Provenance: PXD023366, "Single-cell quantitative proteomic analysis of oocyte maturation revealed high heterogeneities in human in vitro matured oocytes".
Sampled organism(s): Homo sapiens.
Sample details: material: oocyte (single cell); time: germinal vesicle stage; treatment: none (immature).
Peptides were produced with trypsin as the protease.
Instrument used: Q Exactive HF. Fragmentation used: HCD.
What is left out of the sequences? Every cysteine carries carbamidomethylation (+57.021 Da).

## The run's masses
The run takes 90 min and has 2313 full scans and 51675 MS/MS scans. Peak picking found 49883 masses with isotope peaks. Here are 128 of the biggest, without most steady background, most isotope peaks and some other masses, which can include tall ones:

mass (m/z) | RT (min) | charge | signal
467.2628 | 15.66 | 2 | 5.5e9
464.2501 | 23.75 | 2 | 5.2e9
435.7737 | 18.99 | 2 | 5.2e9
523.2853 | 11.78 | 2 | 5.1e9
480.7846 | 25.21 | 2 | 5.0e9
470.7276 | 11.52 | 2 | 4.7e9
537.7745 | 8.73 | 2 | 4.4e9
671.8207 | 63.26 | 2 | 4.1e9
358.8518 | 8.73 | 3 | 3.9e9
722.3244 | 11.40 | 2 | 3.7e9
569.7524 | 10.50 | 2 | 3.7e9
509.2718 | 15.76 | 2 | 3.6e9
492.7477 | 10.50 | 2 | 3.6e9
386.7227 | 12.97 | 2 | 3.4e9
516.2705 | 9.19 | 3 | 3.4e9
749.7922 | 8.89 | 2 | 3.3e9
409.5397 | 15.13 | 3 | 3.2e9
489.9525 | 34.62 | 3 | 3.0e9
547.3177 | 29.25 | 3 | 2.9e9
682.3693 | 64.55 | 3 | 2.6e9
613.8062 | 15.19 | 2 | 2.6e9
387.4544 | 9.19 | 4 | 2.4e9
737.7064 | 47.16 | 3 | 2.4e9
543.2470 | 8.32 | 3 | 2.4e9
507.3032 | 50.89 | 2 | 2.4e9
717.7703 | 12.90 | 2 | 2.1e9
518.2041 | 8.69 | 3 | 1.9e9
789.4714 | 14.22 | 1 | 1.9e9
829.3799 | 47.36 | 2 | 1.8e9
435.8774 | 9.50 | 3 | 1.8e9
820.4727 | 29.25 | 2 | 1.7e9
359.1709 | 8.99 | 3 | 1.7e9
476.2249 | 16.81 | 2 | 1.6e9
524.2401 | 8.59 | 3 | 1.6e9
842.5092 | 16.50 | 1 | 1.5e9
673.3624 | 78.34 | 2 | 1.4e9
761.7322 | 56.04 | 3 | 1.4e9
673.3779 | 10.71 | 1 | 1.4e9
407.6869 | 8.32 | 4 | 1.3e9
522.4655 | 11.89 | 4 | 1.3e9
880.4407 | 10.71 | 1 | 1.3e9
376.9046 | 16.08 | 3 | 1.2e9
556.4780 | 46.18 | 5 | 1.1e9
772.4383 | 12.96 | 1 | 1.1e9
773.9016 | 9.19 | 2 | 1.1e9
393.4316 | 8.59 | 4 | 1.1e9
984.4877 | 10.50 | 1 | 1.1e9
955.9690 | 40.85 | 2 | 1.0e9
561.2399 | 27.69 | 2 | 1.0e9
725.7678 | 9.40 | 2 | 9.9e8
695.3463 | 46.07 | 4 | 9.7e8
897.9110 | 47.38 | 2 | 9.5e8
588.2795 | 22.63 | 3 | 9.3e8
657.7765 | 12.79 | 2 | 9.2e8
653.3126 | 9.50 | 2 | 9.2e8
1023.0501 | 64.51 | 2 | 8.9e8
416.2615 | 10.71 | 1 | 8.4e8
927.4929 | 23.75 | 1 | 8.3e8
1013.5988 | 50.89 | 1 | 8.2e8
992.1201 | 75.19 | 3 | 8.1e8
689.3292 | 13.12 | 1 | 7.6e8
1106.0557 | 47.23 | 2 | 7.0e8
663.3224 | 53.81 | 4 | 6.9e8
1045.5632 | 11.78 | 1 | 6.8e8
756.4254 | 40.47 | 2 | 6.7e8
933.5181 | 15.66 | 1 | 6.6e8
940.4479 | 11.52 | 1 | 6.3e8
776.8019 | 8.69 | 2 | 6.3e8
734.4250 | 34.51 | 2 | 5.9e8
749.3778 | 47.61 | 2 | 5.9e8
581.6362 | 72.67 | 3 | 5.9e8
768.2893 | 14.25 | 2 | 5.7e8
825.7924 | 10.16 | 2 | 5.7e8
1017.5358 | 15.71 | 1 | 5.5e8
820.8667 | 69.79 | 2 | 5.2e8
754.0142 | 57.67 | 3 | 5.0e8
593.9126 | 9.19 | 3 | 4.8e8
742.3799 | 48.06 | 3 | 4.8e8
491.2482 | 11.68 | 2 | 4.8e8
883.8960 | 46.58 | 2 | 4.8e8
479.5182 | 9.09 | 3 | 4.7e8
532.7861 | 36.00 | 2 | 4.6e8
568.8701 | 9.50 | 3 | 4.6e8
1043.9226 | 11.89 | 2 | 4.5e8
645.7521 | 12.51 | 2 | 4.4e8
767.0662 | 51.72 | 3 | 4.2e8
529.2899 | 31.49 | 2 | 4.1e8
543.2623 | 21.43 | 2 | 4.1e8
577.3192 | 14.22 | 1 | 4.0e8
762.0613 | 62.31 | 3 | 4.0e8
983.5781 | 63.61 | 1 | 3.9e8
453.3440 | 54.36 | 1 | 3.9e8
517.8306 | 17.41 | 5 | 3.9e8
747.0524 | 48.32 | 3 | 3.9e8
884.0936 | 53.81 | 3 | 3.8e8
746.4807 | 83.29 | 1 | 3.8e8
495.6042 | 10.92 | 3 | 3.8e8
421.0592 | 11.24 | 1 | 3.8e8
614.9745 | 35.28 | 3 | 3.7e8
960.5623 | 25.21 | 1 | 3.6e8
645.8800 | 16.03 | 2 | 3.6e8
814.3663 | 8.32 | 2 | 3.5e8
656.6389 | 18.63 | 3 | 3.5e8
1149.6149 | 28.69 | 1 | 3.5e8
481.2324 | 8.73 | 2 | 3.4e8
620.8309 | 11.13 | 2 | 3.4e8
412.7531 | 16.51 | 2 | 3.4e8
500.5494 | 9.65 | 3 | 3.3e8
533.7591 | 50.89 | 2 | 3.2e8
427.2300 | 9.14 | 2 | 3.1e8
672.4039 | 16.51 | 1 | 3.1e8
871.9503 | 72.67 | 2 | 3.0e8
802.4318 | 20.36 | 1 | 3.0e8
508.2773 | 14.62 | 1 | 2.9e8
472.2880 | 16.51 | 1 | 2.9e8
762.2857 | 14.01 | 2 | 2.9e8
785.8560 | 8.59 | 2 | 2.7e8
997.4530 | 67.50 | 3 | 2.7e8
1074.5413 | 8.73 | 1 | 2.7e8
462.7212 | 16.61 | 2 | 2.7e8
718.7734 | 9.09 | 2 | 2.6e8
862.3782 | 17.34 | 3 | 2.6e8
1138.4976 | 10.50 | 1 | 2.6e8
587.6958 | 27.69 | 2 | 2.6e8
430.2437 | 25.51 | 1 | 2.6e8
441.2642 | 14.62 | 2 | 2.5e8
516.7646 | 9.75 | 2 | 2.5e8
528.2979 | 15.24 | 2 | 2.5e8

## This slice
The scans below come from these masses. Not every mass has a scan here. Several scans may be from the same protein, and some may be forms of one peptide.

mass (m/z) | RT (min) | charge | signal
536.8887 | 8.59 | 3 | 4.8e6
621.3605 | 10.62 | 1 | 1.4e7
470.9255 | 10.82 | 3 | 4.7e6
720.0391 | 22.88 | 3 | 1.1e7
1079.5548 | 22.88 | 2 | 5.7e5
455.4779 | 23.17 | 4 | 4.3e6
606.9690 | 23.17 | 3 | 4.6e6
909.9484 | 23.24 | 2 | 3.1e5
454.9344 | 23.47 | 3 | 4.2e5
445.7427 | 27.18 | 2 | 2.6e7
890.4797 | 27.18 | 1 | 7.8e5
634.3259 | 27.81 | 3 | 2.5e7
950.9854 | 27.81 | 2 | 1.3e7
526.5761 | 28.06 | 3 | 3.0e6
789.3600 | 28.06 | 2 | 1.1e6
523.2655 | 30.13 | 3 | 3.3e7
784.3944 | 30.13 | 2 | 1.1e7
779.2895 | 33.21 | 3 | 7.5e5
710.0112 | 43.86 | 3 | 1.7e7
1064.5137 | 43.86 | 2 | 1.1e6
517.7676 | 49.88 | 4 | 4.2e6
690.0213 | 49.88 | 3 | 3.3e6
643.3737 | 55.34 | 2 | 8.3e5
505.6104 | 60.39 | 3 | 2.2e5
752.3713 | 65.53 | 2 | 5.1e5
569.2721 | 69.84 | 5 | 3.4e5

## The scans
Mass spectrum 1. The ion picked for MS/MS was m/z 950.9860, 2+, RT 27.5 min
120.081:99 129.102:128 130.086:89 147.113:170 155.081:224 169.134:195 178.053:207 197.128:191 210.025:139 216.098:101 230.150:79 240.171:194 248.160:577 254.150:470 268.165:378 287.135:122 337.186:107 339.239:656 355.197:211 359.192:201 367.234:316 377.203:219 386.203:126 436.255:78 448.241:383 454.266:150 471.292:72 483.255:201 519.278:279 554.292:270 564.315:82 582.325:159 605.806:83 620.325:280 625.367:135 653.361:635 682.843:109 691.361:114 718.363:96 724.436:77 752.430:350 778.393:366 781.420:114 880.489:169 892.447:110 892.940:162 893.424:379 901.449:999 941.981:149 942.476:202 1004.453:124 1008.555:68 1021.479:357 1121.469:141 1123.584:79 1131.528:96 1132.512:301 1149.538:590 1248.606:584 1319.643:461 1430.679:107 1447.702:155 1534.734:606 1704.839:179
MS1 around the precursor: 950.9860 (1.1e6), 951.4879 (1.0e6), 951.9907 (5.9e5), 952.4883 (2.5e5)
Top candidate: VPGISQAVQQDSATAAETK
Match confidence: very high
Could also be: nothing close
Ions assigned:
120.081 99 unknown
129.102 128 y1-H2O
130.086 89 y1-NH3
147.113 170 y1
155.081 224 int(PG)
169.134 195 a2
178.053 207 unknown
197.128 191 b2
210.025 139 unknown
216.098 101 int(SQ)
230.150 79 y2-H2O
240.171 194 unknown
248.160 577 y2
254.150 470 b3
268.165 378 int(PGI)
287.135 122 int(SQA)
337.186 107 unknown
339.239 656 a4
355.197 211 int(PGIS)
359.192 201 y3-H2O
367.234 316 b4
377.203 219 y3
386.203 126 int(GISQ)
436.255 78 b5-H2O
448.241 383 y4
454.266 150 b5
471.292 72 unknown
483.255 201 int(PGISQ)
519.278 279 y5
554.292 270 int(PGISQA)
564.315 82 b6-H2O
582.325 159 b6
605.806 83 unknown
620.325 280 y6
625.367 135 a7
653.361 635 b7
682.843 109 unknown
691.361 114 y7
718.363 96 unknown
724.436 77 a8
752.430 350 b8
778.393 366 y8
781.420 114 unknown
880.489 169 b9
892.447 110 y18-H2O 2+
892.940 162 y18-NH3 2+
893.424 379 y9
901.449 999 y18 2+
941.981 149 precursor-H2O 2+
942.476 202 precursor-NH3 2+
1004.453 124 y10-NH3
1008.555 68 b10
1021.479 357 y10
1121.469 141 unknown
1123.584 79 b11
1131.528 96 y11-H2O
1132.512 301 y11-NH3
1149.538 590 y11
1248.606 584 y12
1319.643 461 y13
1430.679 107 y14-NH3
1447.702 155 y14
1534.734 606 y15
1704.839 179 y17

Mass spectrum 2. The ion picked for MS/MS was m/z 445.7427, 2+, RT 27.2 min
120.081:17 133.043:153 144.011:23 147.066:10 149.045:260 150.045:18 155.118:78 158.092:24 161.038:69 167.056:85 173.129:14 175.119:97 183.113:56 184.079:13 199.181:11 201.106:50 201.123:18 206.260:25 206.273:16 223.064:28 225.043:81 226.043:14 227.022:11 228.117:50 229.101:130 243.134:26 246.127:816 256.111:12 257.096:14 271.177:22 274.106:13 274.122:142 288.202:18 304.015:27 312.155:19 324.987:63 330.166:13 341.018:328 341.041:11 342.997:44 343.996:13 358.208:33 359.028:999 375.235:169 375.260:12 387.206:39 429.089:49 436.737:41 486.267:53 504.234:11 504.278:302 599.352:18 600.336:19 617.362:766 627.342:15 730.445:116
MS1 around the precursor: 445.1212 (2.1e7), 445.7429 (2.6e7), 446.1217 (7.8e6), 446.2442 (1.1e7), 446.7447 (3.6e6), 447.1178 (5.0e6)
Top candidate: CLLESLR
Match confidence: very high
Could also be: nothing close
Ions assigned:
120.081 17 unknown
133.043 153 a1
144.011 23 unknown
147.066 10 unknown
149.045 260 unknown
150.045 18 unknown
155.118 78 unknown
158.092 24 y1-NH3
161.038 69 unknown
167.056 85 unknown
173.129 14 int(SL-CO)
175.119 97 y1
183.113 56 int(SL-H2O)
184.079 13 unknown
199.181 11 unknown
201.106 50 unknown
201.123 18 int(SL)
206.260 25 unknown
206.273 16 unknown
223.064 28 unknown
225.043 81 unknown
226.043 14 unknown
227.022 11 unknown
228.117 50 unknown
229.101 130 unknown
243.134 26 int(LE)
246.127 816 a2
256.111 12 b2-H2O
257.096 14 unknown
271.177 22 y2-NH3
274.106 13 unknown
274.122 142 b2
288.202 18 y2
304.015 27 unknown
312.155 19 int(LES-H2O)
324.987 63 unknown
330.166 13 int(LES)
341.018 328 unknown
341.041 11 unknown
342.997 44 unknown
343.996 13 unknown
358.208 33 y3-NH3
359.028 999 unknown
375.235 169 y3
375.260 12 unknown
387.206 39 b3
429.089 49 unknown
436.737 41 precursor-H2O 2+
486.267 53 y4-H2O
504.234 11 unknown
504.278 302 y4
599.352 18 y5-H2O
600.336 19 y5-NH3
617.362 766 y5
627.342 15 unknown
730.445 116 y6

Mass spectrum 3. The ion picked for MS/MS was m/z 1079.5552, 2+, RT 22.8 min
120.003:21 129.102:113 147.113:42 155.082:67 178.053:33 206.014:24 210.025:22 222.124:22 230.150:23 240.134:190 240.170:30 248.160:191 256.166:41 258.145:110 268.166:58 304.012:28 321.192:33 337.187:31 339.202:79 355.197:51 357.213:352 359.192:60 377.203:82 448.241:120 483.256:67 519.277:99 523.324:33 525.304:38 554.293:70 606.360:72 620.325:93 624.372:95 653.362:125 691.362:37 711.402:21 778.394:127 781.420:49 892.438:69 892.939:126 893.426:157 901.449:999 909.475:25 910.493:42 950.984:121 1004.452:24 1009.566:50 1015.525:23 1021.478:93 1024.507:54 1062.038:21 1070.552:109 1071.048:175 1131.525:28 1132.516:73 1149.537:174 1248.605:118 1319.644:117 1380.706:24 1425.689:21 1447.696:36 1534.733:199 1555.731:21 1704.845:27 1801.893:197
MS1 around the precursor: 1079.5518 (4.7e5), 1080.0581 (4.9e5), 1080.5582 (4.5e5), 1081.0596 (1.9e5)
Compared with scan 1, the neutral mass is about 257.14 Da heavier. Shared peaks include scan 1's y10, y11, y12, y13, y14, y15, y17 and y18 2+. Moved by the same mass: scan 1's b4 to 624.372 (b6 here), b5 to 711.402 (b7 here), b7 to 910.493 (b9 here), b8 to 1009.566 (b10 here), b11 to 1380.706 (b13 here).
Top candidate: EKVPGISQAVQQDSATAAETK
Match confidence: very high
Could also be: nothing close
Ions assigned:
120.003 21 unknown
129.102 113 y1-H2O
147.113 42 y1
155.082 67 int(PG)
178.053 33 unknown
206.014 24 unknown
210.025 22 unknown
222.124 22 unknown
230.150 23 a2
240.134 190 b2-H2O
240.170 30 unknown
248.160 191 y2
256.166 41 unknown
258.145 110 b2
268.166 58 int(PGI)
304.012 28 unknown
321.192 33 unknown
337.187 31 unknown
339.202 79 b3-H2O
355.197 51 int(PGIS)
357.213 352 b3
359.192 60 y3-H2O
377.203 82 y3
448.241 120 y4
483.256 67 int(PGISQ)
519.277 99 y5
523.324 33 unknown
525.304 38 unknown
554.293 70 int(PGISQA)
606.360 72 b6-H2O
620.325 93 y6
624.372 95 b6
653.362 125 unknown
691.362 37 y7
711.402 21 b7
778.394 127 y8
781.420 49 unknown
892.438 69 y18-H2O 2+
892.939 126 y18-NH3 2+
893.426 157 y9
901.449 999 y18 2+
909.475 25 unknown
910.493 42 b9
950.984 121 y19 2+
1004.452 24 y10-NH3
1009.566 50 b10
1015.525 23 unknown
1021.478 93 y10
1024.507 54 unknown
1062.038 21 unknown
1070.552 109 precursor-H2O 2+
1071.048 175 precursor-NH3 2+
1131.525 28 y11-H2O
1132.516 73 y11-NH3
1149.537 174 y11
1248.605 118 y12
1319.644 117 y13
1380.706 24 b13
1425.689 21 unknown
1447.696 36 y14
1534.733 199 y15
1555.731 21 unknown
1704.845 27 y17
1801.893 197 y18

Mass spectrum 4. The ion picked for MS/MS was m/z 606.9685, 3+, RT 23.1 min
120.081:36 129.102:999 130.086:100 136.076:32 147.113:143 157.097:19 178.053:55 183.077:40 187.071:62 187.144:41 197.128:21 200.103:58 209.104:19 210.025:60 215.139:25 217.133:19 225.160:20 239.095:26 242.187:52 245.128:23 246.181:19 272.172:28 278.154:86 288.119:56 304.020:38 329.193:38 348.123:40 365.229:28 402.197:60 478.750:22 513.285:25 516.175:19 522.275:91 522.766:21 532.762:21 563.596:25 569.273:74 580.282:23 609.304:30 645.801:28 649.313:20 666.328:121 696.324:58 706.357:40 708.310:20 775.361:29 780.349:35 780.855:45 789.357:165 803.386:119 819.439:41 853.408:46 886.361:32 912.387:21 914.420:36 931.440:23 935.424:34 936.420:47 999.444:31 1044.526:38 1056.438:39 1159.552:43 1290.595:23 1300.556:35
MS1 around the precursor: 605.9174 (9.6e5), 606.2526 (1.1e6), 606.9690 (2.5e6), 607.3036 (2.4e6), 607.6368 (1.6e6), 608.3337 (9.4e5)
Top candidate: LKGETMDLQHGSPFMK
Match confidence: very high
Could also be: nothing close
Ions assigned:
120.081 36 Imm-F
129.102 999 y1-H2O
130.086 100 y1-NH3
136.076 32 unknown
147.113 143 y1
157.097 19 unknown
178.053 55 unknown
183.077 40 unknown
187.071 62 unknown
187.144 41 unknown
197.128 21 unknown
200.103 58 unknown
209.104 19 unknown
210.025 60 unknown
215.139 25 unknown
217.133 19 unknown
225.160 20 b2-NH3
239.095 26 unknown
242.187 52 b2
245.128 23 unknown
246.181 19 unknown
272.172 28 unknown
278.154 86 y2
288.119 56 int(GET)
304.020 38 unknown
329.193 38 unknown
348.123 40 int(TMD)
365.229 28 unknown
402.197 60 y7 2+
478.750 22 unknown
513.285 25 unknown
516.175 19 unknown
522.275 91 y4
522.766 21 y9 2+
532.762 21 unknown
563.596 25 unknown
569.273 74 y15 3+
580.282 23 y10 2+
609.304 30 y5
645.801 28 y11 2+
649.313 20 b12 2+
666.328 121 y6
696.324 58 y12 2+
706.357 40 unknown
708.310 20 unknown
775.361 29 b7
780.349 35 y14-H2O 2+
780.855 45 y14-H2O 2+ isotope
789.357 165 y14 2+
803.386 119 y7
819.439 41 unknown
853.408 46 y15 2+
886.361 32 unknown
912.387 21 unknown
914.420 36 y8-NH3
931.440 23 y8
935.424 34 unknown
936.420 47 unknown
999.444 31 unknown
1044.526 38 y9
1056.438 39 unknown
1159.552 43 y10
1290.595 23 y11
1300.556 35 unknown

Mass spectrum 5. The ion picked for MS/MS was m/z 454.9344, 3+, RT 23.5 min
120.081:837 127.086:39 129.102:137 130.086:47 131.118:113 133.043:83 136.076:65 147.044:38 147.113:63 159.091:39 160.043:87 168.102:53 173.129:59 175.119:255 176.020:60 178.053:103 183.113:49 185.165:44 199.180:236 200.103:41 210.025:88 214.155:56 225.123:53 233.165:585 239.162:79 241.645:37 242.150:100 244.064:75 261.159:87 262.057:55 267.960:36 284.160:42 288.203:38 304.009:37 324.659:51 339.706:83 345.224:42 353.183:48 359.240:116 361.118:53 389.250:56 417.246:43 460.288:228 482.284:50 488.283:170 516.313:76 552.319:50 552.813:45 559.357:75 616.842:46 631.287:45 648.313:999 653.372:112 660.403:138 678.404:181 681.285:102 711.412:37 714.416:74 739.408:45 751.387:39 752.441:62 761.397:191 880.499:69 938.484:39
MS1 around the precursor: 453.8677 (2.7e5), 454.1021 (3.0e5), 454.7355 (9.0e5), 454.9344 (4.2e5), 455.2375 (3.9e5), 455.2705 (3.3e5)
Top candidate: LQQIQVHVLER
Match confidence: very high
Could also be: nothing close
Ions assigned:
120.081 837 unknown
127.086 39 unknown
129.102 137 unknown
130.086 47 unknown
131.118 113 unknown
133.043 83 unknown
136.076 65 unknown
147.044 38 unknown
147.113 63 unknown
159.091 39 unknown
160.043 87 unknown
168.102 53 unknown
173.129 59 unknown
175.119 255 y1
176.020 60 unknown
178.053 103 unknown
183.113 49 unknown
185.165 44 unknown
199.180 236 unknown
200.103 41 unknown
210.025 88 unknown
214.155 56 a2
225.123 53 b2-NH3
233.165 585 unknown
239.162 79 unknown
241.645 37 unknown
242.150 100 b2
244.064 75 unknown
261.159 87 unknown
262.057 55 unknown
267.960 36 unknown
284.160 42 unknown
288.203 38 unknown
304.009 37 unknown
324.659 51 unknown
339.706 83 unknown
345.224 42 unknown
353.183 48 b3-NH3
359.240 116 unknown
361.118 53 unknown
389.250 56 unknown
417.246 43 y3
460.288 228 unknown
482.284 50 unknown
488.283 170 unknown
516.313 76 y4
552.319 50 y9-H2O 2+
552.813 45 y9-NH3 2+
559.357 75 unknown
616.842 46 y10-NH3 2+
631.287 45 unknown
648.313 999 unknown
653.372 112 y5
660.403 138 unknown
678.404 181 unknown
681.285 102 unknown
711.412 37 unknown
714.416 74 unknown
739.408 45 unknown
751.387 39 unknown
752.441 62 y6
761.397 191 unknown
880.499 69 y7
938.484 39 unknown

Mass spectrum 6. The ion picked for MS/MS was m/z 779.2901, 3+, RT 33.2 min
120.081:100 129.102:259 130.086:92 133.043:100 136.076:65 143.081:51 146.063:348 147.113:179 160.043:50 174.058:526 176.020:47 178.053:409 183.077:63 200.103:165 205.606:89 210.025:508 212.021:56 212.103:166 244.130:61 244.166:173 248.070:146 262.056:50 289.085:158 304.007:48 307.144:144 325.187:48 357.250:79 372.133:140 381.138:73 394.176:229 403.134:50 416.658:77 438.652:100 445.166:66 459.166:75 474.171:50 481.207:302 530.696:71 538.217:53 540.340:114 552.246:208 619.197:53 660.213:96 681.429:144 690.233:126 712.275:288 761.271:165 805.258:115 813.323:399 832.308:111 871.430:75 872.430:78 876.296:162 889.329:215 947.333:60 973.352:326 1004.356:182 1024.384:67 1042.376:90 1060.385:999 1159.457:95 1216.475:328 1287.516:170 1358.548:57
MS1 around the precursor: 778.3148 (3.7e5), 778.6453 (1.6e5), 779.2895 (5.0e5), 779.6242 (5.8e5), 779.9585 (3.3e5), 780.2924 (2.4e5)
Top candidate: [Acetyl]-MDPNCSCAAAGVSCTCASSCK
Match confidence: very high
Could also be: nothing close
Ions assigned:
120.081 100 unknown
129.102 259 y1-H2O
130.086 92 y1-NH3
133.043 100 Imm-C(cam)
136.076 65 unknown
143.081 51 int(AA)
146.063 348 a1
147.113 179 y1
160.043 50 unknown
174.058 526 b1
176.020 47 unknown
178.053 409 unknown
183.077 63 unknown
200.103 165 int(AAG)
205.606 89 unknown
210.025 508 unknown
212.021 56 unknown
212.103 166 int(PN)
244.130 61 int(GVS)
244.166 173 unknown
248.070 146 int(CS)
262.056 50 unknown
289.085 158 b2
304.007 48 unknown
307.144 144 y2
325.187 48 unknown
357.250 79 unknown
372.133 140 int(PNC)
381.138 73 unknown
394.176 229 y3
403.134 50 unknown
416.658 77 unknown
438.652 100 unknown
445.166 66 unknown
459.166 75 int(PNCS)
474.171 50 unknown
481.207 302 y4
530.696 71 y9 2+
538.217 53 unknown
540.340 114 unknown
552.246 208 y5
619.197 53 int(PNCSC)
660.213 96 b5
681.429 144 unknown
690.233 126 int(PNCSCA)
712.275 288 y6
761.271 165 unknown
805.258 115 unknown
813.323 399 y7
832.308 111 unknown
871.430 75 unknown
872.430 78 unknown
876.296 162 unknown
889.329 215 unknown
947.333 60 unknown
973.352 326 y8
1004.356 182 unknown
1024.384 67 y19 2+
1042.376 90 y9-H2O
1060.385 999 y9
1159.457 95 y10
1216.475 328 y11
1287.516 170 y12
1358.548 57 y13

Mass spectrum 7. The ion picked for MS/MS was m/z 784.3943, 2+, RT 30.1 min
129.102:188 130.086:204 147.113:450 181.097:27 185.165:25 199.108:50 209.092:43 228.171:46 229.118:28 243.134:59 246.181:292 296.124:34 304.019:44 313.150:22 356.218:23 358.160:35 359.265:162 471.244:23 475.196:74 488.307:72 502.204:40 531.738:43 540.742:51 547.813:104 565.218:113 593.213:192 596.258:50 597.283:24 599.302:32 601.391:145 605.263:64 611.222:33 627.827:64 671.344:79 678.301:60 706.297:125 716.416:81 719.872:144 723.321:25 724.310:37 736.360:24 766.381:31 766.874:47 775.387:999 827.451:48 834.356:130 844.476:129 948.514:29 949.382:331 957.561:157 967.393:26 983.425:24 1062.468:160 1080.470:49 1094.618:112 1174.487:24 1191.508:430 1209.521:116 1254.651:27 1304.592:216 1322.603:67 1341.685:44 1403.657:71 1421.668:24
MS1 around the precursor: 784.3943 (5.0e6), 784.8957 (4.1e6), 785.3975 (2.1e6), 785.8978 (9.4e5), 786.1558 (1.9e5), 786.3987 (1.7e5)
Top candidate: EPSCHLQDLELVK
Match confidence: very high
Could also be: nothing close
Ions assigned:
129.102 188 y1-H2O
130.086 204 y1-NH3
147.113 450 y1
181.097 27 unknown
185.165 25 unknown
199.108 50 a2
209.092 43 b2-H2O
228.171 46 y2-H2O
229.118 28 int(DL)
243.134 59 int(LE)
246.181 292 y2
296.124 34 b3-H2O
304.019 44 unknown
313.150 22 unknown
356.218 23 int(LEL)
358.160 35 int(DLE)
359.265 162 y3
471.244 23 int(DLEL)
475.196 74 b8-H2O 2+
488.307 72 y4
502.204 40 unknown
531.738 43 b9-H2O 2+
540.742 51 b9 2+
547.813 104 y9 2+
565.218 113 unknown
593.213 192 b5-H2O
596.258 50 b10-H2O 2+
597.283 24 unknown
599.302 32 unknown
601.391 145 y5
605.263 64 b10 2+
611.222 33 b5
627.827 64 y10 2+
671.344 79 y11 2+
678.301 60 unknown
706.297 125 b6-H2O
716.416 81 y6
719.872 144 y12 2+
723.321 25 int(PSCHLQ)
724.310 37 b6
736.360 24 unknown
766.381 31 unknown
766.874 47 unknown
775.387 999 precursor-H2O 2+
827.451 48 y7-NH3
834.356 130 b7-H2O
844.476 129 y7
948.514 29 unknown
949.382 331 b8-H2O
957.561 157 y8
967.393 26 b8
983.425 24 unknown
1062.468 160 b9-H2O
1080.470 49 b9
1094.618 112 y9
1174.487 24 unknown
1191.508 430 b10-H2O
1209.521 116 b10
1254.651 27 y10
1304.592 216 b11-H2O
1322.603 67 b11
1341.685 44 y11
1403.657 71 b12-H2O
1421.668 24 b12

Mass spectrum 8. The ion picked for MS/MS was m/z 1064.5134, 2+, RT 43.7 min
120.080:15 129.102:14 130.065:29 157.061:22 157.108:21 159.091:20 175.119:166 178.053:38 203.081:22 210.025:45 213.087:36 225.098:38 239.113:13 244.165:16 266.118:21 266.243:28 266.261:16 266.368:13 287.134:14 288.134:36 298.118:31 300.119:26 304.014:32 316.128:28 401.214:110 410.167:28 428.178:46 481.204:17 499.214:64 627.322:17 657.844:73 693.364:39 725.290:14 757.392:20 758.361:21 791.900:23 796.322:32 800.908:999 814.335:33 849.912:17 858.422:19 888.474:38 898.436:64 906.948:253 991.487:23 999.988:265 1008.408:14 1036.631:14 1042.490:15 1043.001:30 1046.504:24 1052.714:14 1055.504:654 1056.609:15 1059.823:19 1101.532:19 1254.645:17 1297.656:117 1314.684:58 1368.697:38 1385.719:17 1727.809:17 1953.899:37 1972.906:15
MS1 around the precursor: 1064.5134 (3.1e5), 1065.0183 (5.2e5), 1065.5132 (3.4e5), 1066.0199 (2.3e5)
Top candidate: EWPDSQAPVTEIMSRPER
Match confidence: very high
Could also be: nothing close
Ions assigned:
120.080 15 unknown
129.102 14 unknown
130.065 29 unknown
157.061 22 unknown
157.108 21 y1-H2O
159.091 20 Imm-W
175.119 166 y1
178.053 38 unknown
203.081 22 unknown
210.025 45 unknown
213.087 36 int(PD)
225.098 38 unknown
239.113 13 unknown
244.165 16 unknown
266.118 21 unknown
266.243 28 unknown
266.261 16 unknown
266.368 13 unknown
287.134 14 y2-NH3
288.134 36 a2
298.118 31 b2-H2O
300.119 26 int(PDS)
304.014 32 unknown
316.128 28 b2
401.214 110 y3
410.167 28 unknown
428.178 46 int(PDSQ)
481.204 17 unknown
499.214 64 int(PDSQA)
627.322 17 y5-NH3
657.844 73 y11 2+
693.364 39 y12 2+
725.290 14 b6-H2O
757.392 20 y13 2+
758.361 21 y6-NH3
791.900 23 y14-H2O 2+
796.322 32 b7-H2O
800.908 999 y14 2+
814.335 33 b7
849.912 17 y15-NH3 2+
858.422 19 y15 2+
888.474 38 y7
898.436 64 y16-NH3 2+
906.948 253 y16 2+
991.487 23 unknown
999.988 265 y17 2+
1008.408 14 unknown
1036.631 14 unknown
1042.490 15 unknown
1043.001 30 unknown
1046.504 24 unknown
1052.714 14 unknown
1055.504 654 precursor-H2O 2+
1056.609 15 unknown
1059.823 19 unknown
1101.532 19 y9-NH3
1254.645 17 unknown
1297.656 117 y11-NH3
1314.684 58 y11
1368.697 38 y12-NH3
1385.719 17 y12
1727.809 17 b15
1953.899 37 b17
1972.906 15 unknown

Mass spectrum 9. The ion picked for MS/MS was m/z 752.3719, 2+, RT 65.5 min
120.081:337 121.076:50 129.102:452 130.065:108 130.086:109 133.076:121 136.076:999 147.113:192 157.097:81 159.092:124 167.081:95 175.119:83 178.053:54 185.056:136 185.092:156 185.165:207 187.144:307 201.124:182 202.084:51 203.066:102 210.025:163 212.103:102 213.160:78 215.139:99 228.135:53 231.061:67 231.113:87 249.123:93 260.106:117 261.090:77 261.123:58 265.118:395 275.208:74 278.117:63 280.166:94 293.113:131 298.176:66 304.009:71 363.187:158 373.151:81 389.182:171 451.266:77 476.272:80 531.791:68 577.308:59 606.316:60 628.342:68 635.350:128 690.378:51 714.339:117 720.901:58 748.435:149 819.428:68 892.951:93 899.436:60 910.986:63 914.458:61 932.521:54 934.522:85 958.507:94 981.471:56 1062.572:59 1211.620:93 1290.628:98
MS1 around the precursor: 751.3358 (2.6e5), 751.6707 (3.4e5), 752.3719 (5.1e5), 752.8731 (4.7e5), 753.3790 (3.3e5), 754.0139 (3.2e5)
Top candidate: YEPSITVHLWQM
Match confidence: low
Could also be: nothing close
Ions assigned:
120.081 337 unknown
121.076 50 unknown
129.102 452 unknown
130.065 108 unknown
130.086 109 unknown
133.076 121 unknown
136.076 999 Imm-Y
147.113 192 unknown
157.097 81 unknown
159.092 124 Imm-W
167.081 95 unknown
175.119 83 unknown
178.053 54 unknown
185.056 136 unknown
185.092 156 unknown
185.165 207 unknown
187.144 307 unknown
201.124 182 unknown
202.084 51 unknown
203.066 102 unknown
210.025 163 unknown
212.103 102 unknown
213.160 78 unknown
215.139 99 unknown
228.135 53 unknown
231.061 67 unknown
231.113 87 unknown
249.123 93 unknown
260.106 117 y2-H2O
261.090 77 y2-NH3
261.123 58 unknown
265.118 395 a2
275.208 74 unknown
278.117 63 y2
280.166 94 int(PSI-H2O)
293.113 131 b2
298.176 66 int(PSI)
304.009 71 unknown
363.187 158 unknown
373.151 81 unknown
389.182 171 unknown
451.266 77 int(ITVH)
476.272 80 unknown
531.791 68 unknown
577.308 59 unknown
606.316 60 y10 2+
628.342 68 unknown
635.350 128 int(PSITVH)
690.378 51 unknown
714.339 117 y5
720.901 58 unknown
748.435 149 unknown
819.428 68 unknown
892.951 93 unknown
899.436 60 unknown
910.986 63 unknown
914.458 61 y7
932.521 54 unknown
934.522 85 unknown
958.507 94 unknown
981.471 56 unknown
1062.572 59 unknown
1211.620 93 y10
1290.628 98 unknown

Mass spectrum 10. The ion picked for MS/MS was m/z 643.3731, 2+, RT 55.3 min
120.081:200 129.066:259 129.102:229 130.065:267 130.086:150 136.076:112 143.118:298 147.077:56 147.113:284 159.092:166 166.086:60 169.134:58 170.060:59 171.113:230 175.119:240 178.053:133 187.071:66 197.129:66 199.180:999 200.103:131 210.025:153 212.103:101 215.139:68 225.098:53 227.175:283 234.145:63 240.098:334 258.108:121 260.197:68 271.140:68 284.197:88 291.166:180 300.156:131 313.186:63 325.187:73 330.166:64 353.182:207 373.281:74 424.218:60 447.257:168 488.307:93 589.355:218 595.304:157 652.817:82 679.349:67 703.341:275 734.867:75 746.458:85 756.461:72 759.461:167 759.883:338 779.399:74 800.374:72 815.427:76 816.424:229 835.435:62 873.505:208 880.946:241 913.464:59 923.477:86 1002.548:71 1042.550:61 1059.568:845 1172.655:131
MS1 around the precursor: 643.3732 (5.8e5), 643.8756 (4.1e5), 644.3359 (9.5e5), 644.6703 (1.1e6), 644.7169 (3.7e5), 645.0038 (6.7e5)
Top candidate: ILGENGITDLIK
Match confidence: very high
Could also be: nothing close
Ions assigned:
120.081 200 unknown
129.066 259 unknown
129.102 229 y1-H2O
130.065 267 unknown
130.086 150 y1-NH3
136.076 112 unknown
143.118 298 unknown
147.077 56 unknown
147.113 284 y1
159.092 166 unknown
166.086 60 unknown
169.134 58 unknown
170.060 59 unknown
171.113 230 unknown
175.119 240 unknown
178.053 133 unknown
187.071 66 unknown
197.129 66 unknown
199.180 999 a2
200.103 131 unknown
210.025 153 unknown
212.103 101 unknown
215.139 68 unknown
225.098 53 unknown
227.175 283 b2
234.145 63 unknown
240.098 334 unknown
258.108 121 unknown
260.197 68 y2
271.140 68 unknown
284.197 88 b3
291.166 180 unknown
300.156 131 int(LGE)
313.186 63 unknown
325.187 73 unknown
330.166 64 int(ITD)
353.182 207 unknown
373.281 74 y3
424.218 60 unknown
447.257 168 unknown
488.307 93 y4
589.355 218 y5
595.304 157 unknown
652.817 82 unknown
679.349 67 unknown
703.341 275 unknown
734.867 75 unknown
746.458 85 unknown
756.461 72 unknown
759.461 167 y7
759.883 338 unknown
779.399 74 unknown
800.374 72 unknown
815.427 76 unknown
816.424 229 unknown
835.435 62 unknown
873.505 208 y8
880.946 241 unknown
913.464 59 b9
923.477 86 unknown
1002.548 71 y9
1042.550 61 y10-NH3
1059.568 845 y10
1172.655 131 y11

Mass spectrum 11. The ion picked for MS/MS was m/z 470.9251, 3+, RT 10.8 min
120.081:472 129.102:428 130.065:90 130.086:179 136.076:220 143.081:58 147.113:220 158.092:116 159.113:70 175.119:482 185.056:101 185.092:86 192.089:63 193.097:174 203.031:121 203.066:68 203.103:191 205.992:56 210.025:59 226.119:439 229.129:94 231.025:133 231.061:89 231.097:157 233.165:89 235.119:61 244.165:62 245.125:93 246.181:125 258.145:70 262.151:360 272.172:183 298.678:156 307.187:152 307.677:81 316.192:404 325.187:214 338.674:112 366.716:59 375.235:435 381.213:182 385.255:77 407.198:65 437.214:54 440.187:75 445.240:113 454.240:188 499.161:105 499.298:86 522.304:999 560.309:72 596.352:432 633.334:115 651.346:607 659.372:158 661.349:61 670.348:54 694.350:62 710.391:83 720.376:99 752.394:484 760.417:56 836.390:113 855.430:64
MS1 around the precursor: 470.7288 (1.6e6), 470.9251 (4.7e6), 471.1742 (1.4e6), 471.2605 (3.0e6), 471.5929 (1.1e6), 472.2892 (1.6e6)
Top candidate: KKESSVTEFISR
Match confidence: very high
Could also be: nothing close
Ions assigned:
120.081 472 Imm-F
129.102 428 b2 2+
130.065 90 unknown
130.086 179 unknown
136.076 220 unknown
143.081 58 unknown
147.113 220 unknown
158.092 116 y1-NH3
159.113 70 unknown
175.119 482 y1
185.056 101 unknown
185.092 86 unknown
192.089 63 unknown
193.097 174 unknown
203.031 121 unknown
203.066 68 unknown
203.103 191 int(TE-CO)
205.992 56 unknown
210.025 59 unknown
226.119 439 unknown
229.129 94 unknown
231.025 133 unknown
231.061 89 unknown
231.097 157 int(TE)
233.165 89 unknown
235.119 61 unknown
244.165 62 unknown
245.125 93 y2-NH3
246.181 125 unknown
258.145 70 int(KE)
262.151 360 y2
272.172 183 unknown
298.678 156 unknown
307.187 152 unknown
307.677 81 unknown
316.192 404 unknown
325.187 214 unknown
338.674 112 unknown
366.716 59 unknown
375.235 435 y3
381.213 182 unknown
385.255 77 unknown
407.198 65 unknown
437.214 54 unknown
440.187 75 unknown
445.240 113 unknown
454.240 188 unknown
499.161 105 unknown
499.298 86 unknown
522.304 999 y4
560.309 72 b5
596.352 432 unknown
633.334 115 y5-H2O
651.346 607 y5
659.372 158 b6
661.349 61 unknown
670.348 54 unknown
694.350 62 unknown
710.391 83 unknown
720.376 99 unknown
752.394 484 y6
760.417 56 b7
836.390 113 unknown
855.430 64 unknown
Probably co-isolated: DDNPNLPR [z=2] - b2 231.061, y2 272.172, y3 385.255, y4 499.298, y5 596.352, y6 710.391

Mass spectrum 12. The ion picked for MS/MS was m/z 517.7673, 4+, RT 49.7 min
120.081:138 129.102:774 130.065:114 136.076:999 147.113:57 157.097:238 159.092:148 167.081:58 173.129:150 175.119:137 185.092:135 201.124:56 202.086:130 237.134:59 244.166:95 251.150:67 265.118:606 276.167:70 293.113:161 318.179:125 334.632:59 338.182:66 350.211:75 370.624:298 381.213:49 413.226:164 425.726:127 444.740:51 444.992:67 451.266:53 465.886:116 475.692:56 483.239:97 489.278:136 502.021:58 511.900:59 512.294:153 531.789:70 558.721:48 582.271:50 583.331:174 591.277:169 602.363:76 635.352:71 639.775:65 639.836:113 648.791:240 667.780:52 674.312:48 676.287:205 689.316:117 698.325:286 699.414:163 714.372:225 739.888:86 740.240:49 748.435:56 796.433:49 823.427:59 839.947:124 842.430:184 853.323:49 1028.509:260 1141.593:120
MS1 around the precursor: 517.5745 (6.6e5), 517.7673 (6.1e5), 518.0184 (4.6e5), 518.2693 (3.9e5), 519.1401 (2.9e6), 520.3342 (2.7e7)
Top candidate: YEPSITVHLWQMAVHTR
Match confidence: very high
Could also be: nothing close
Ions assigned:
120.081 138 unknown
129.102 774 unknown
130.065 114 unknown
136.076 999 Imm-Y
147.113 57 unknown
157.097 238 int(PS-CO)
159.092 148 Imm-W
167.081 58 int(PS-H2O)
173.129 150 int(SI-CO)
175.119 137 y1
185.092 135 int(PS)
201.124 56 int(SI)
202.086 130 unknown
237.134 59 int(VH)
244.166 95 unknown
251.150 67 int(HL)
265.118 606 a2
276.167 70 y2
293.113 161 b2
318.179 125 unknown
334.632 59 unknown
338.182 66 int(TVH)
350.211 75 unknown
370.624 298 unknown
381.213 49 unknown
413.226 164 y3
425.726 127 unknown
444.740 51 y15 4+
444.992 67 y15 4+ isotope
451.266 53 int(ITVH)
465.886 116 unknown
475.692 56 unknown
483.239 97 unknown
489.278 136 unknown
502.021 58 unknown
511.900 59 unknown
512.294 153 y4
531.789 70 unknown
558.721 48 unknown
582.271 50 unknown
583.331 174 y5
591.277 169 unknown
602.363 76 unknown
635.352 71 int(PSITVH)
639.775 65 unknown
639.836 113 y10 2+
648.791 240 unknown
667.780 52 unknown
674.312 48 unknown
676.287 205 unknown
689.316 117 unknown
698.325 286 unknown
699.414 163 unknown
714.372 225 y6
739.888 86 y12 2+
740.240 49 unknown
748.435 56 unknown
796.433 49 y13 2+
823.427 59 unknown
839.947 124 y14 2+
842.430 184 y7
853.323 49 unknown
1028.509 260 y8
1141.593 120 y9

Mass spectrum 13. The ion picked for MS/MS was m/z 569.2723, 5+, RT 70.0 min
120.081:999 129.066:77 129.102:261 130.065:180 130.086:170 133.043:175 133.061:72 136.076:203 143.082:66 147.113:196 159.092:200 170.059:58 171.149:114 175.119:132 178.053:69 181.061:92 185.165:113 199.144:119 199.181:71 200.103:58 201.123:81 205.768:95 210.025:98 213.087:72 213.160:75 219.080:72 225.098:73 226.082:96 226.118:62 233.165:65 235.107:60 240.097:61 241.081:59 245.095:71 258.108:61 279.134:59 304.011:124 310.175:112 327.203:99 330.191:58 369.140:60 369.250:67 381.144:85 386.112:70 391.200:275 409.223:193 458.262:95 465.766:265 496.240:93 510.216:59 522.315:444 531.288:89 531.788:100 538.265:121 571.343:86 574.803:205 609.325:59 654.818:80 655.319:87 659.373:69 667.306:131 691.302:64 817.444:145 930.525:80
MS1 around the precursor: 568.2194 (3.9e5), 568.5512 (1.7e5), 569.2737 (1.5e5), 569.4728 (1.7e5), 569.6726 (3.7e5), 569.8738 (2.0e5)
Top candidate: DKTLIEEQWEDFCSMLGTHPHLR
Match confidence: high
Could also be: nothing close
Ions assigned:
120.081 999 Imm-F
129.066 77 unknown
129.102 261 unknown
130.065 180 unknown
130.086 170 unknown
133.043 175 Imm-C(cam)
133.061 72 unknown
136.076 203 unknown
143.082 66 unknown
147.113 196 unknown
159.092 200 Imm-W
170.059 58 unknown
171.149 114 unknown
175.119 132 y1
178.053 69 unknown
181.061 92 unknown
185.165 113 unknown
199.144 119 unknown
199.181 71 unknown
200.103 58 unknown
201.123 81 unknown
205.768 95 unknown
210.025 98 unknown
213.087 72 unknown
213.160 75 unknown
219.080 72 int(SM)
225.098 73 unknown
226.082 96 unknown
226.118 62 b2-H2O
233.165 65 unknown
235.107 60 unknown
240.097 61 int(EQ-H2O)
241.081 59 unknown
245.095 71 unknown
258.108 61 int(EQ)
279.134 59 unknown
304.011 124 unknown
310.175 112 unknown
327.203 99 unknown
330.191 58 y5 2+
369.140 60 unknown
369.250 67 unknown
381.144 85 unknown
386.112 70 unknown
391.200 275 unknown
409.223 193 y7 2+
458.262 95 b4
465.766 265 y8 2+
496.240 93 unknown
510.216 59 unknown
522.315 444 y4
531.288 89 y9 2+
531.788 100 y9 2+ isotope
538.265 121 unknown
571.343 86 b5
574.803 205 y10 2+
609.325 59 unknown
654.818 80 y11 2+
655.319 87 y11 2+ isotope
659.373 69 y5
667.306 131 unknown
691.302 64 unknown
817.444 145 y7
930.525 80 y8

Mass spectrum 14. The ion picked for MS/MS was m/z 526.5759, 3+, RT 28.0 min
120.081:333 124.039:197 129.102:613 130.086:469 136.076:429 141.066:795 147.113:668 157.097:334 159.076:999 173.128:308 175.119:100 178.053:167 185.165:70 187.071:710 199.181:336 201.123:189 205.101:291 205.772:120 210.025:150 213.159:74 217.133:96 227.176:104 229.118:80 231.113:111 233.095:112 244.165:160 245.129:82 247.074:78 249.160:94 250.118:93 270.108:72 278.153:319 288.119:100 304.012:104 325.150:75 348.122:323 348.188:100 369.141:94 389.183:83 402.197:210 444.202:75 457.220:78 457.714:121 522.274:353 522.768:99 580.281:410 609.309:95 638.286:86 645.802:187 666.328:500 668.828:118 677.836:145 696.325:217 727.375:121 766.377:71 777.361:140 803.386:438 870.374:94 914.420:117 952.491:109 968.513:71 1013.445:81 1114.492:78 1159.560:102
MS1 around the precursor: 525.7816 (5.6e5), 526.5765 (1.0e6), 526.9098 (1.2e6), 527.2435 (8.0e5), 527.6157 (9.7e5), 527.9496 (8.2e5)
Against scan 4, this peptide measures about 241.18 Da lighter. Shared peaks include scan 4's y6, y7, y7 2+, y9 2+, y10, y10 2+, y11 2+ and y12 2+.
Top candidate: GETMDLQHGSPFMK
Match confidence: very high
Could also be: nothing close
Ions assigned:
120.081 333 Imm-F
124.039 197 unknown
129.102 613 y1-H2O
130.086 469 y1-NH3
136.076 429 unknown
141.066 795 unknown
147.113 668 y1
157.097 334 unknown
159.076 999 a2
173.128 308 unknown
175.119 100 unknown
178.053 167 unknown
185.165 70 unknown
187.071 710 b2
199.181 336 unknown
201.123 189 int(DL-CO)
205.101 291 int(TM-CO)
205.772 120 unknown
210.025 150 unknown
213.159 74 unknown
217.133 96 int(PF-CO)
227.176 104 unknown
229.118 80 int(DL)
231.113 111 unknown
233.095 112 int(TM)
244.165 160 unknown
245.129 82 int(PF)
247.074 78 int(MD)
249.160 94 unknown
250.118 93 unknown
270.108 72 b3-H2O
278.153 319 y2
288.119 100 b3
304.012 104 unknown
325.150 75 unknown
348.122 323 int(TMD)
348.188 100 unknown
369.141 94 unknown
389.183 83 int(GSPF)
402.197 210 y7 2+
444.202 75 unknown
457.220 78 y8-H2O 2+
457.714 121 y8-NH3 2+
522.274 353 y4
522.768 99 y9 2+
580.281 410 y10 2+
609.309 95 y5
638.286 86 unknown
645.802 187 y11 2+
666.328 500 y6
668.828 118 unknown
677.836 145 unknown
696.325 217 y12 2+
727.375 121 unknown
766.377 71 unknown
777.361 140 unknown
803.386 438 y7
870.374 94 unknown
914.420 117 y8-NH3
952.491 109 unknown
968.513 71 unknown
1013.445 81 unknown
1114.492 78 unknown
1159.560 102 y10

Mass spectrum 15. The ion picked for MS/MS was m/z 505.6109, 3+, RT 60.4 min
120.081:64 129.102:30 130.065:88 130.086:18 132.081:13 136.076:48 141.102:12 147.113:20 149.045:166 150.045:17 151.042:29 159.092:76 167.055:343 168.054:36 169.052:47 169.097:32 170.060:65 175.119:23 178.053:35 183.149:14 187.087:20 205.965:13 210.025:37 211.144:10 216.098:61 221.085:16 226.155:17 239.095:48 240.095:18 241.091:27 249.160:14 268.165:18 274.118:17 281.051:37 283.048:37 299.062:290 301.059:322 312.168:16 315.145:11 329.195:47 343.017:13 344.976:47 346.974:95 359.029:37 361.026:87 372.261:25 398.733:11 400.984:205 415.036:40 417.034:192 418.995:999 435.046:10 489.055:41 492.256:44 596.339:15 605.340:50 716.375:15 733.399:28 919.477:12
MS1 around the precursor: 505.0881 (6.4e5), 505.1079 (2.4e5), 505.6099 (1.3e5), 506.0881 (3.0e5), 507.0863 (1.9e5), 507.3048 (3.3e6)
Top candidate: SQLPAVWQLYPGR
Match confidence: high
Could also be: nothing close
Ions assigned:
120.081 64 unknown
129.102 30 unknown
130.065 88 unknown
130.086 18 unknown
132.081 13 unknown
136.076 48 Imm-Y
141.102 12 unknown
147.113 20 unknown
149.045 166 unknown
150.045 17 unknown
151.042 29 unknown
159.092 76 Imm-W
167.055 343 unknown
168.054 36 unknown
169.052 47 unknown
169.097 32 unknown
170.060 65 unknown
175.119 23 y1
178.053 35 unknown
183.149 14 unknown
187.087 20 unknown
205.965 13 unknown
210.025 37 unknown
211.144 10 unknown
216.098 61 b2
221.085 16 unknown
226.155 17 unknown
239.095 48 unknown
240.095 18 unknown
241.091 27 unknown
249.160 14 unknown
268.165 18 unknown
274.118 17 unknown
281.051 37 unknown
283.048 37 unknown
299.062 290 unknown
301.059 322 unknown
312.168 16 y3-NH3
315.145 11 unknown
329.195 47 y3
343.017 13 unknown
344.976 47 unknown
346.974 95 unknown
359.029 37 unknown
361.026 87 unknown
372.261 25 unknown
398.733 11 unknown
400.984 205 unknown
415.036 40 unknown
417.034 192 unknown
418.995 999 unknown
435.046 10 unknown
489.055 41 unknown
492.256 44 y4
596.339 15 b6
605.340 50 y5
716.375 15 y6-NH3
733.399 28 y6
919.477 12 y7

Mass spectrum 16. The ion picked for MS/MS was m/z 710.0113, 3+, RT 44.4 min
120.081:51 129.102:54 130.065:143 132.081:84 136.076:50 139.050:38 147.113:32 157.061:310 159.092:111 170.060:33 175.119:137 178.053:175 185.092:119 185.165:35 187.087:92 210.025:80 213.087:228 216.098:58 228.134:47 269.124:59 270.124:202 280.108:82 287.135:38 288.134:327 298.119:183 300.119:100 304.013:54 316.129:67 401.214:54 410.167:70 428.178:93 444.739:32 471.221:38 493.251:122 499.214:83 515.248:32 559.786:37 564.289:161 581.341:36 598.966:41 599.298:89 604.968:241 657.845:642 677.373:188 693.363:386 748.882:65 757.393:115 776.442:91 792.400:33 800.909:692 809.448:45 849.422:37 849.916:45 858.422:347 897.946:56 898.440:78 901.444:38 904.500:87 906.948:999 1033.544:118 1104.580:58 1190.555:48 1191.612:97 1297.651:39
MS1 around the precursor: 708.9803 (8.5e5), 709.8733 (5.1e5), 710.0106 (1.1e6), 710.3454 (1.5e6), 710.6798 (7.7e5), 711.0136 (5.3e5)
The same neutral mass as scan 8, in a different charge state. The peaks in common include scan 8's y1, y3, y11 2+, y12 2+, y13 2+, y14 2+, y15 2+ and y16 2+.
Top candidate: EWPDSQAPVTEIMSRPER
Match confidence: very high
Could also be: nothing close
Ions assigned:
120.081 51 unknown
129.102 54 unknown
130.065 143 unknown
132.081 84 unknown
136.076 50 unknown
139.050 38 unknown
147.113 32 unknown
157.061 310 unknown
159.092 111 Imm-W
170.060 33 unknown
175.119 137 y1
178.053 175 unknown
185.092 119 int(PD-CO)
185.165 35 unknown
187.087 92 unknown
210.025 80 unknown
213.087 228 int(PD)
216.098 58 int(SQ)
228.134 47 unknown
269.124 59 unknown
270.124 202 unknown
280.108 82 unknown
287.135 38 y2-NH3
288.134 327 a2
298.119 183 b2-H2O
300.119 100 int(PDS)
304.013 54 unknown
316.129 67 b2
401.214 54 y3
410.167 70 unknown
428.178 93 int(PDSQ)
444.739 32 y7 2+
471.221 38 unknown
493.251 122 unknown
499.214 83 int(PDSQA)
515.248 32 unknown
559.786 37 y9 2+
564.289 161 unknown
581.341 36 unknown
598.966 41 unknown
599.298 89 unknown
604.968 241 y16 3+
657.845 642 y11 2+
677.373 188 unknown
693.363 386 y12 2+
748.882 65 y13-NH3 2+
757.393 115 y13 2+
776.442 91 unknown
792.400 33 y14-NH3 2+
800.909 692 y14 2+
809.448 45 unknown
849.422 37 y15-H2O 2+
849.916 45 y15-NH3 2+
858.422 347 y15 2+
897.946 56 y16-H2O 2+
898.440 78 y16-NH3 2+
901.444 38 unknown
904.500 87 unknown
906.948 999 y16 2+
1033.544 118 unknown
1104.580 58 unknown
1190.555 48 unknown
1191.612 97 unknown
1297.651 39 y11-NH3
Probably co-isolated: GAVSAEQVIAGFNR [z=2] - b3 228.134, y4 493.251, b6 515.248, y5 564.289, y6 677.373, y7 776.442, y8 904.500, y9 1033.544, y10 1104.580, y11 1191.612

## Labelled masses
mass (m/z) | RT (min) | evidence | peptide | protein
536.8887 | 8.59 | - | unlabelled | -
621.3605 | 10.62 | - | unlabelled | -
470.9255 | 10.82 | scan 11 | KKESSVTEFISR | NLRP5
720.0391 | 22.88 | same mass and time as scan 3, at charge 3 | EKVPGISQAVQQDSATAAETK | NLRP5
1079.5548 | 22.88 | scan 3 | EKVPGISQAVQQDSATAAETK | NLRP5
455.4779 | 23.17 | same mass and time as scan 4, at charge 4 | LKGETMDLQHGSPFMK | LDHAL6A
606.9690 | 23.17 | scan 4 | LKGETMDLQHGSPFMK | LDHAL6A
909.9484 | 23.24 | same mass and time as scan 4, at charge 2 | LKGETMDLQHGSPFMK | LDHAL6A
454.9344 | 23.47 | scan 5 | LQQIQVHVLER | OVCH1
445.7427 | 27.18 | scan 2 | CLLESLR | NLRP5
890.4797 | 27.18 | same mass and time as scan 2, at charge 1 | CLLESLR | NLRP5
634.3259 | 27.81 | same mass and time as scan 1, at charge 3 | VPGISQAVQQDSATAAETK | NLRP5
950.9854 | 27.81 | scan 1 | VPGISQAVQQDSATAAETK | NLRP5
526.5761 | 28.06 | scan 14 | GETMDLQHGSPFMK | LDHAL6A
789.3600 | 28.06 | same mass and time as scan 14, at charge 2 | GETMDLQHGSPFMK | LDHAL6A
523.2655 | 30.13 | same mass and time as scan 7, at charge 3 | EPSCHLQDLELVK | NLRP5
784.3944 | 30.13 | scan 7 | EPSCHLQDLELVK | NLRP5
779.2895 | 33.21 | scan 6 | [Acetyl]-MDPNCSCAAAGVSCTCASSCK | MT1G
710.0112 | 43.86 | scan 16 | EWPDSQAPVTEIMSRPER | NLRP5
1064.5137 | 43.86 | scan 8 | EWPDSQAPVTEIMSRPER | NLRP5
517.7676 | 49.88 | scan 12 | YEPSITVHLWQMAVHTR | TCL1B
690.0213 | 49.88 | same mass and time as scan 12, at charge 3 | YEPSITVHLWQMAVHTR | TCL1B
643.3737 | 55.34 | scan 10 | ILGENGITDLIK | LDHAL6A
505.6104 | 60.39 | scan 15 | SQLPAVWQLYPGR | TCL1B
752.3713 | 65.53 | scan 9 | YEPSITVHLWQM (uncertain) | TCL1B, if the peptide is right
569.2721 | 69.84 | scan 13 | DKTLIEEQWEDFCSMLGTHPHLR | NLRP5

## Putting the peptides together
- Scans 1, 2, 3, 7, 8, 11, 13 and 16: 7 peptides of NACHT, LRR and PYD domains-containing protein 5 (NLRP5, P59047). These scans cover residues 166-186, 327-356, 762-784, 866-872 and 1034-1046 of its 1200 residues.
- Scans 4, 10 and 14: 3 peptides of L-lactate dehydrogenase A-like 6A (LDHAL6A, Q6ZMR3). These scans cover residues 58-73 and 294-305 of its 332 residues.
- Scans 12 and 15: 2 peptides of T-cell leukemia/lymphoma protein 1B (TCL1B, O95988). These scans cover residues 55-71 and 82-94 of its 128 residues. Scan 9 may belong here too.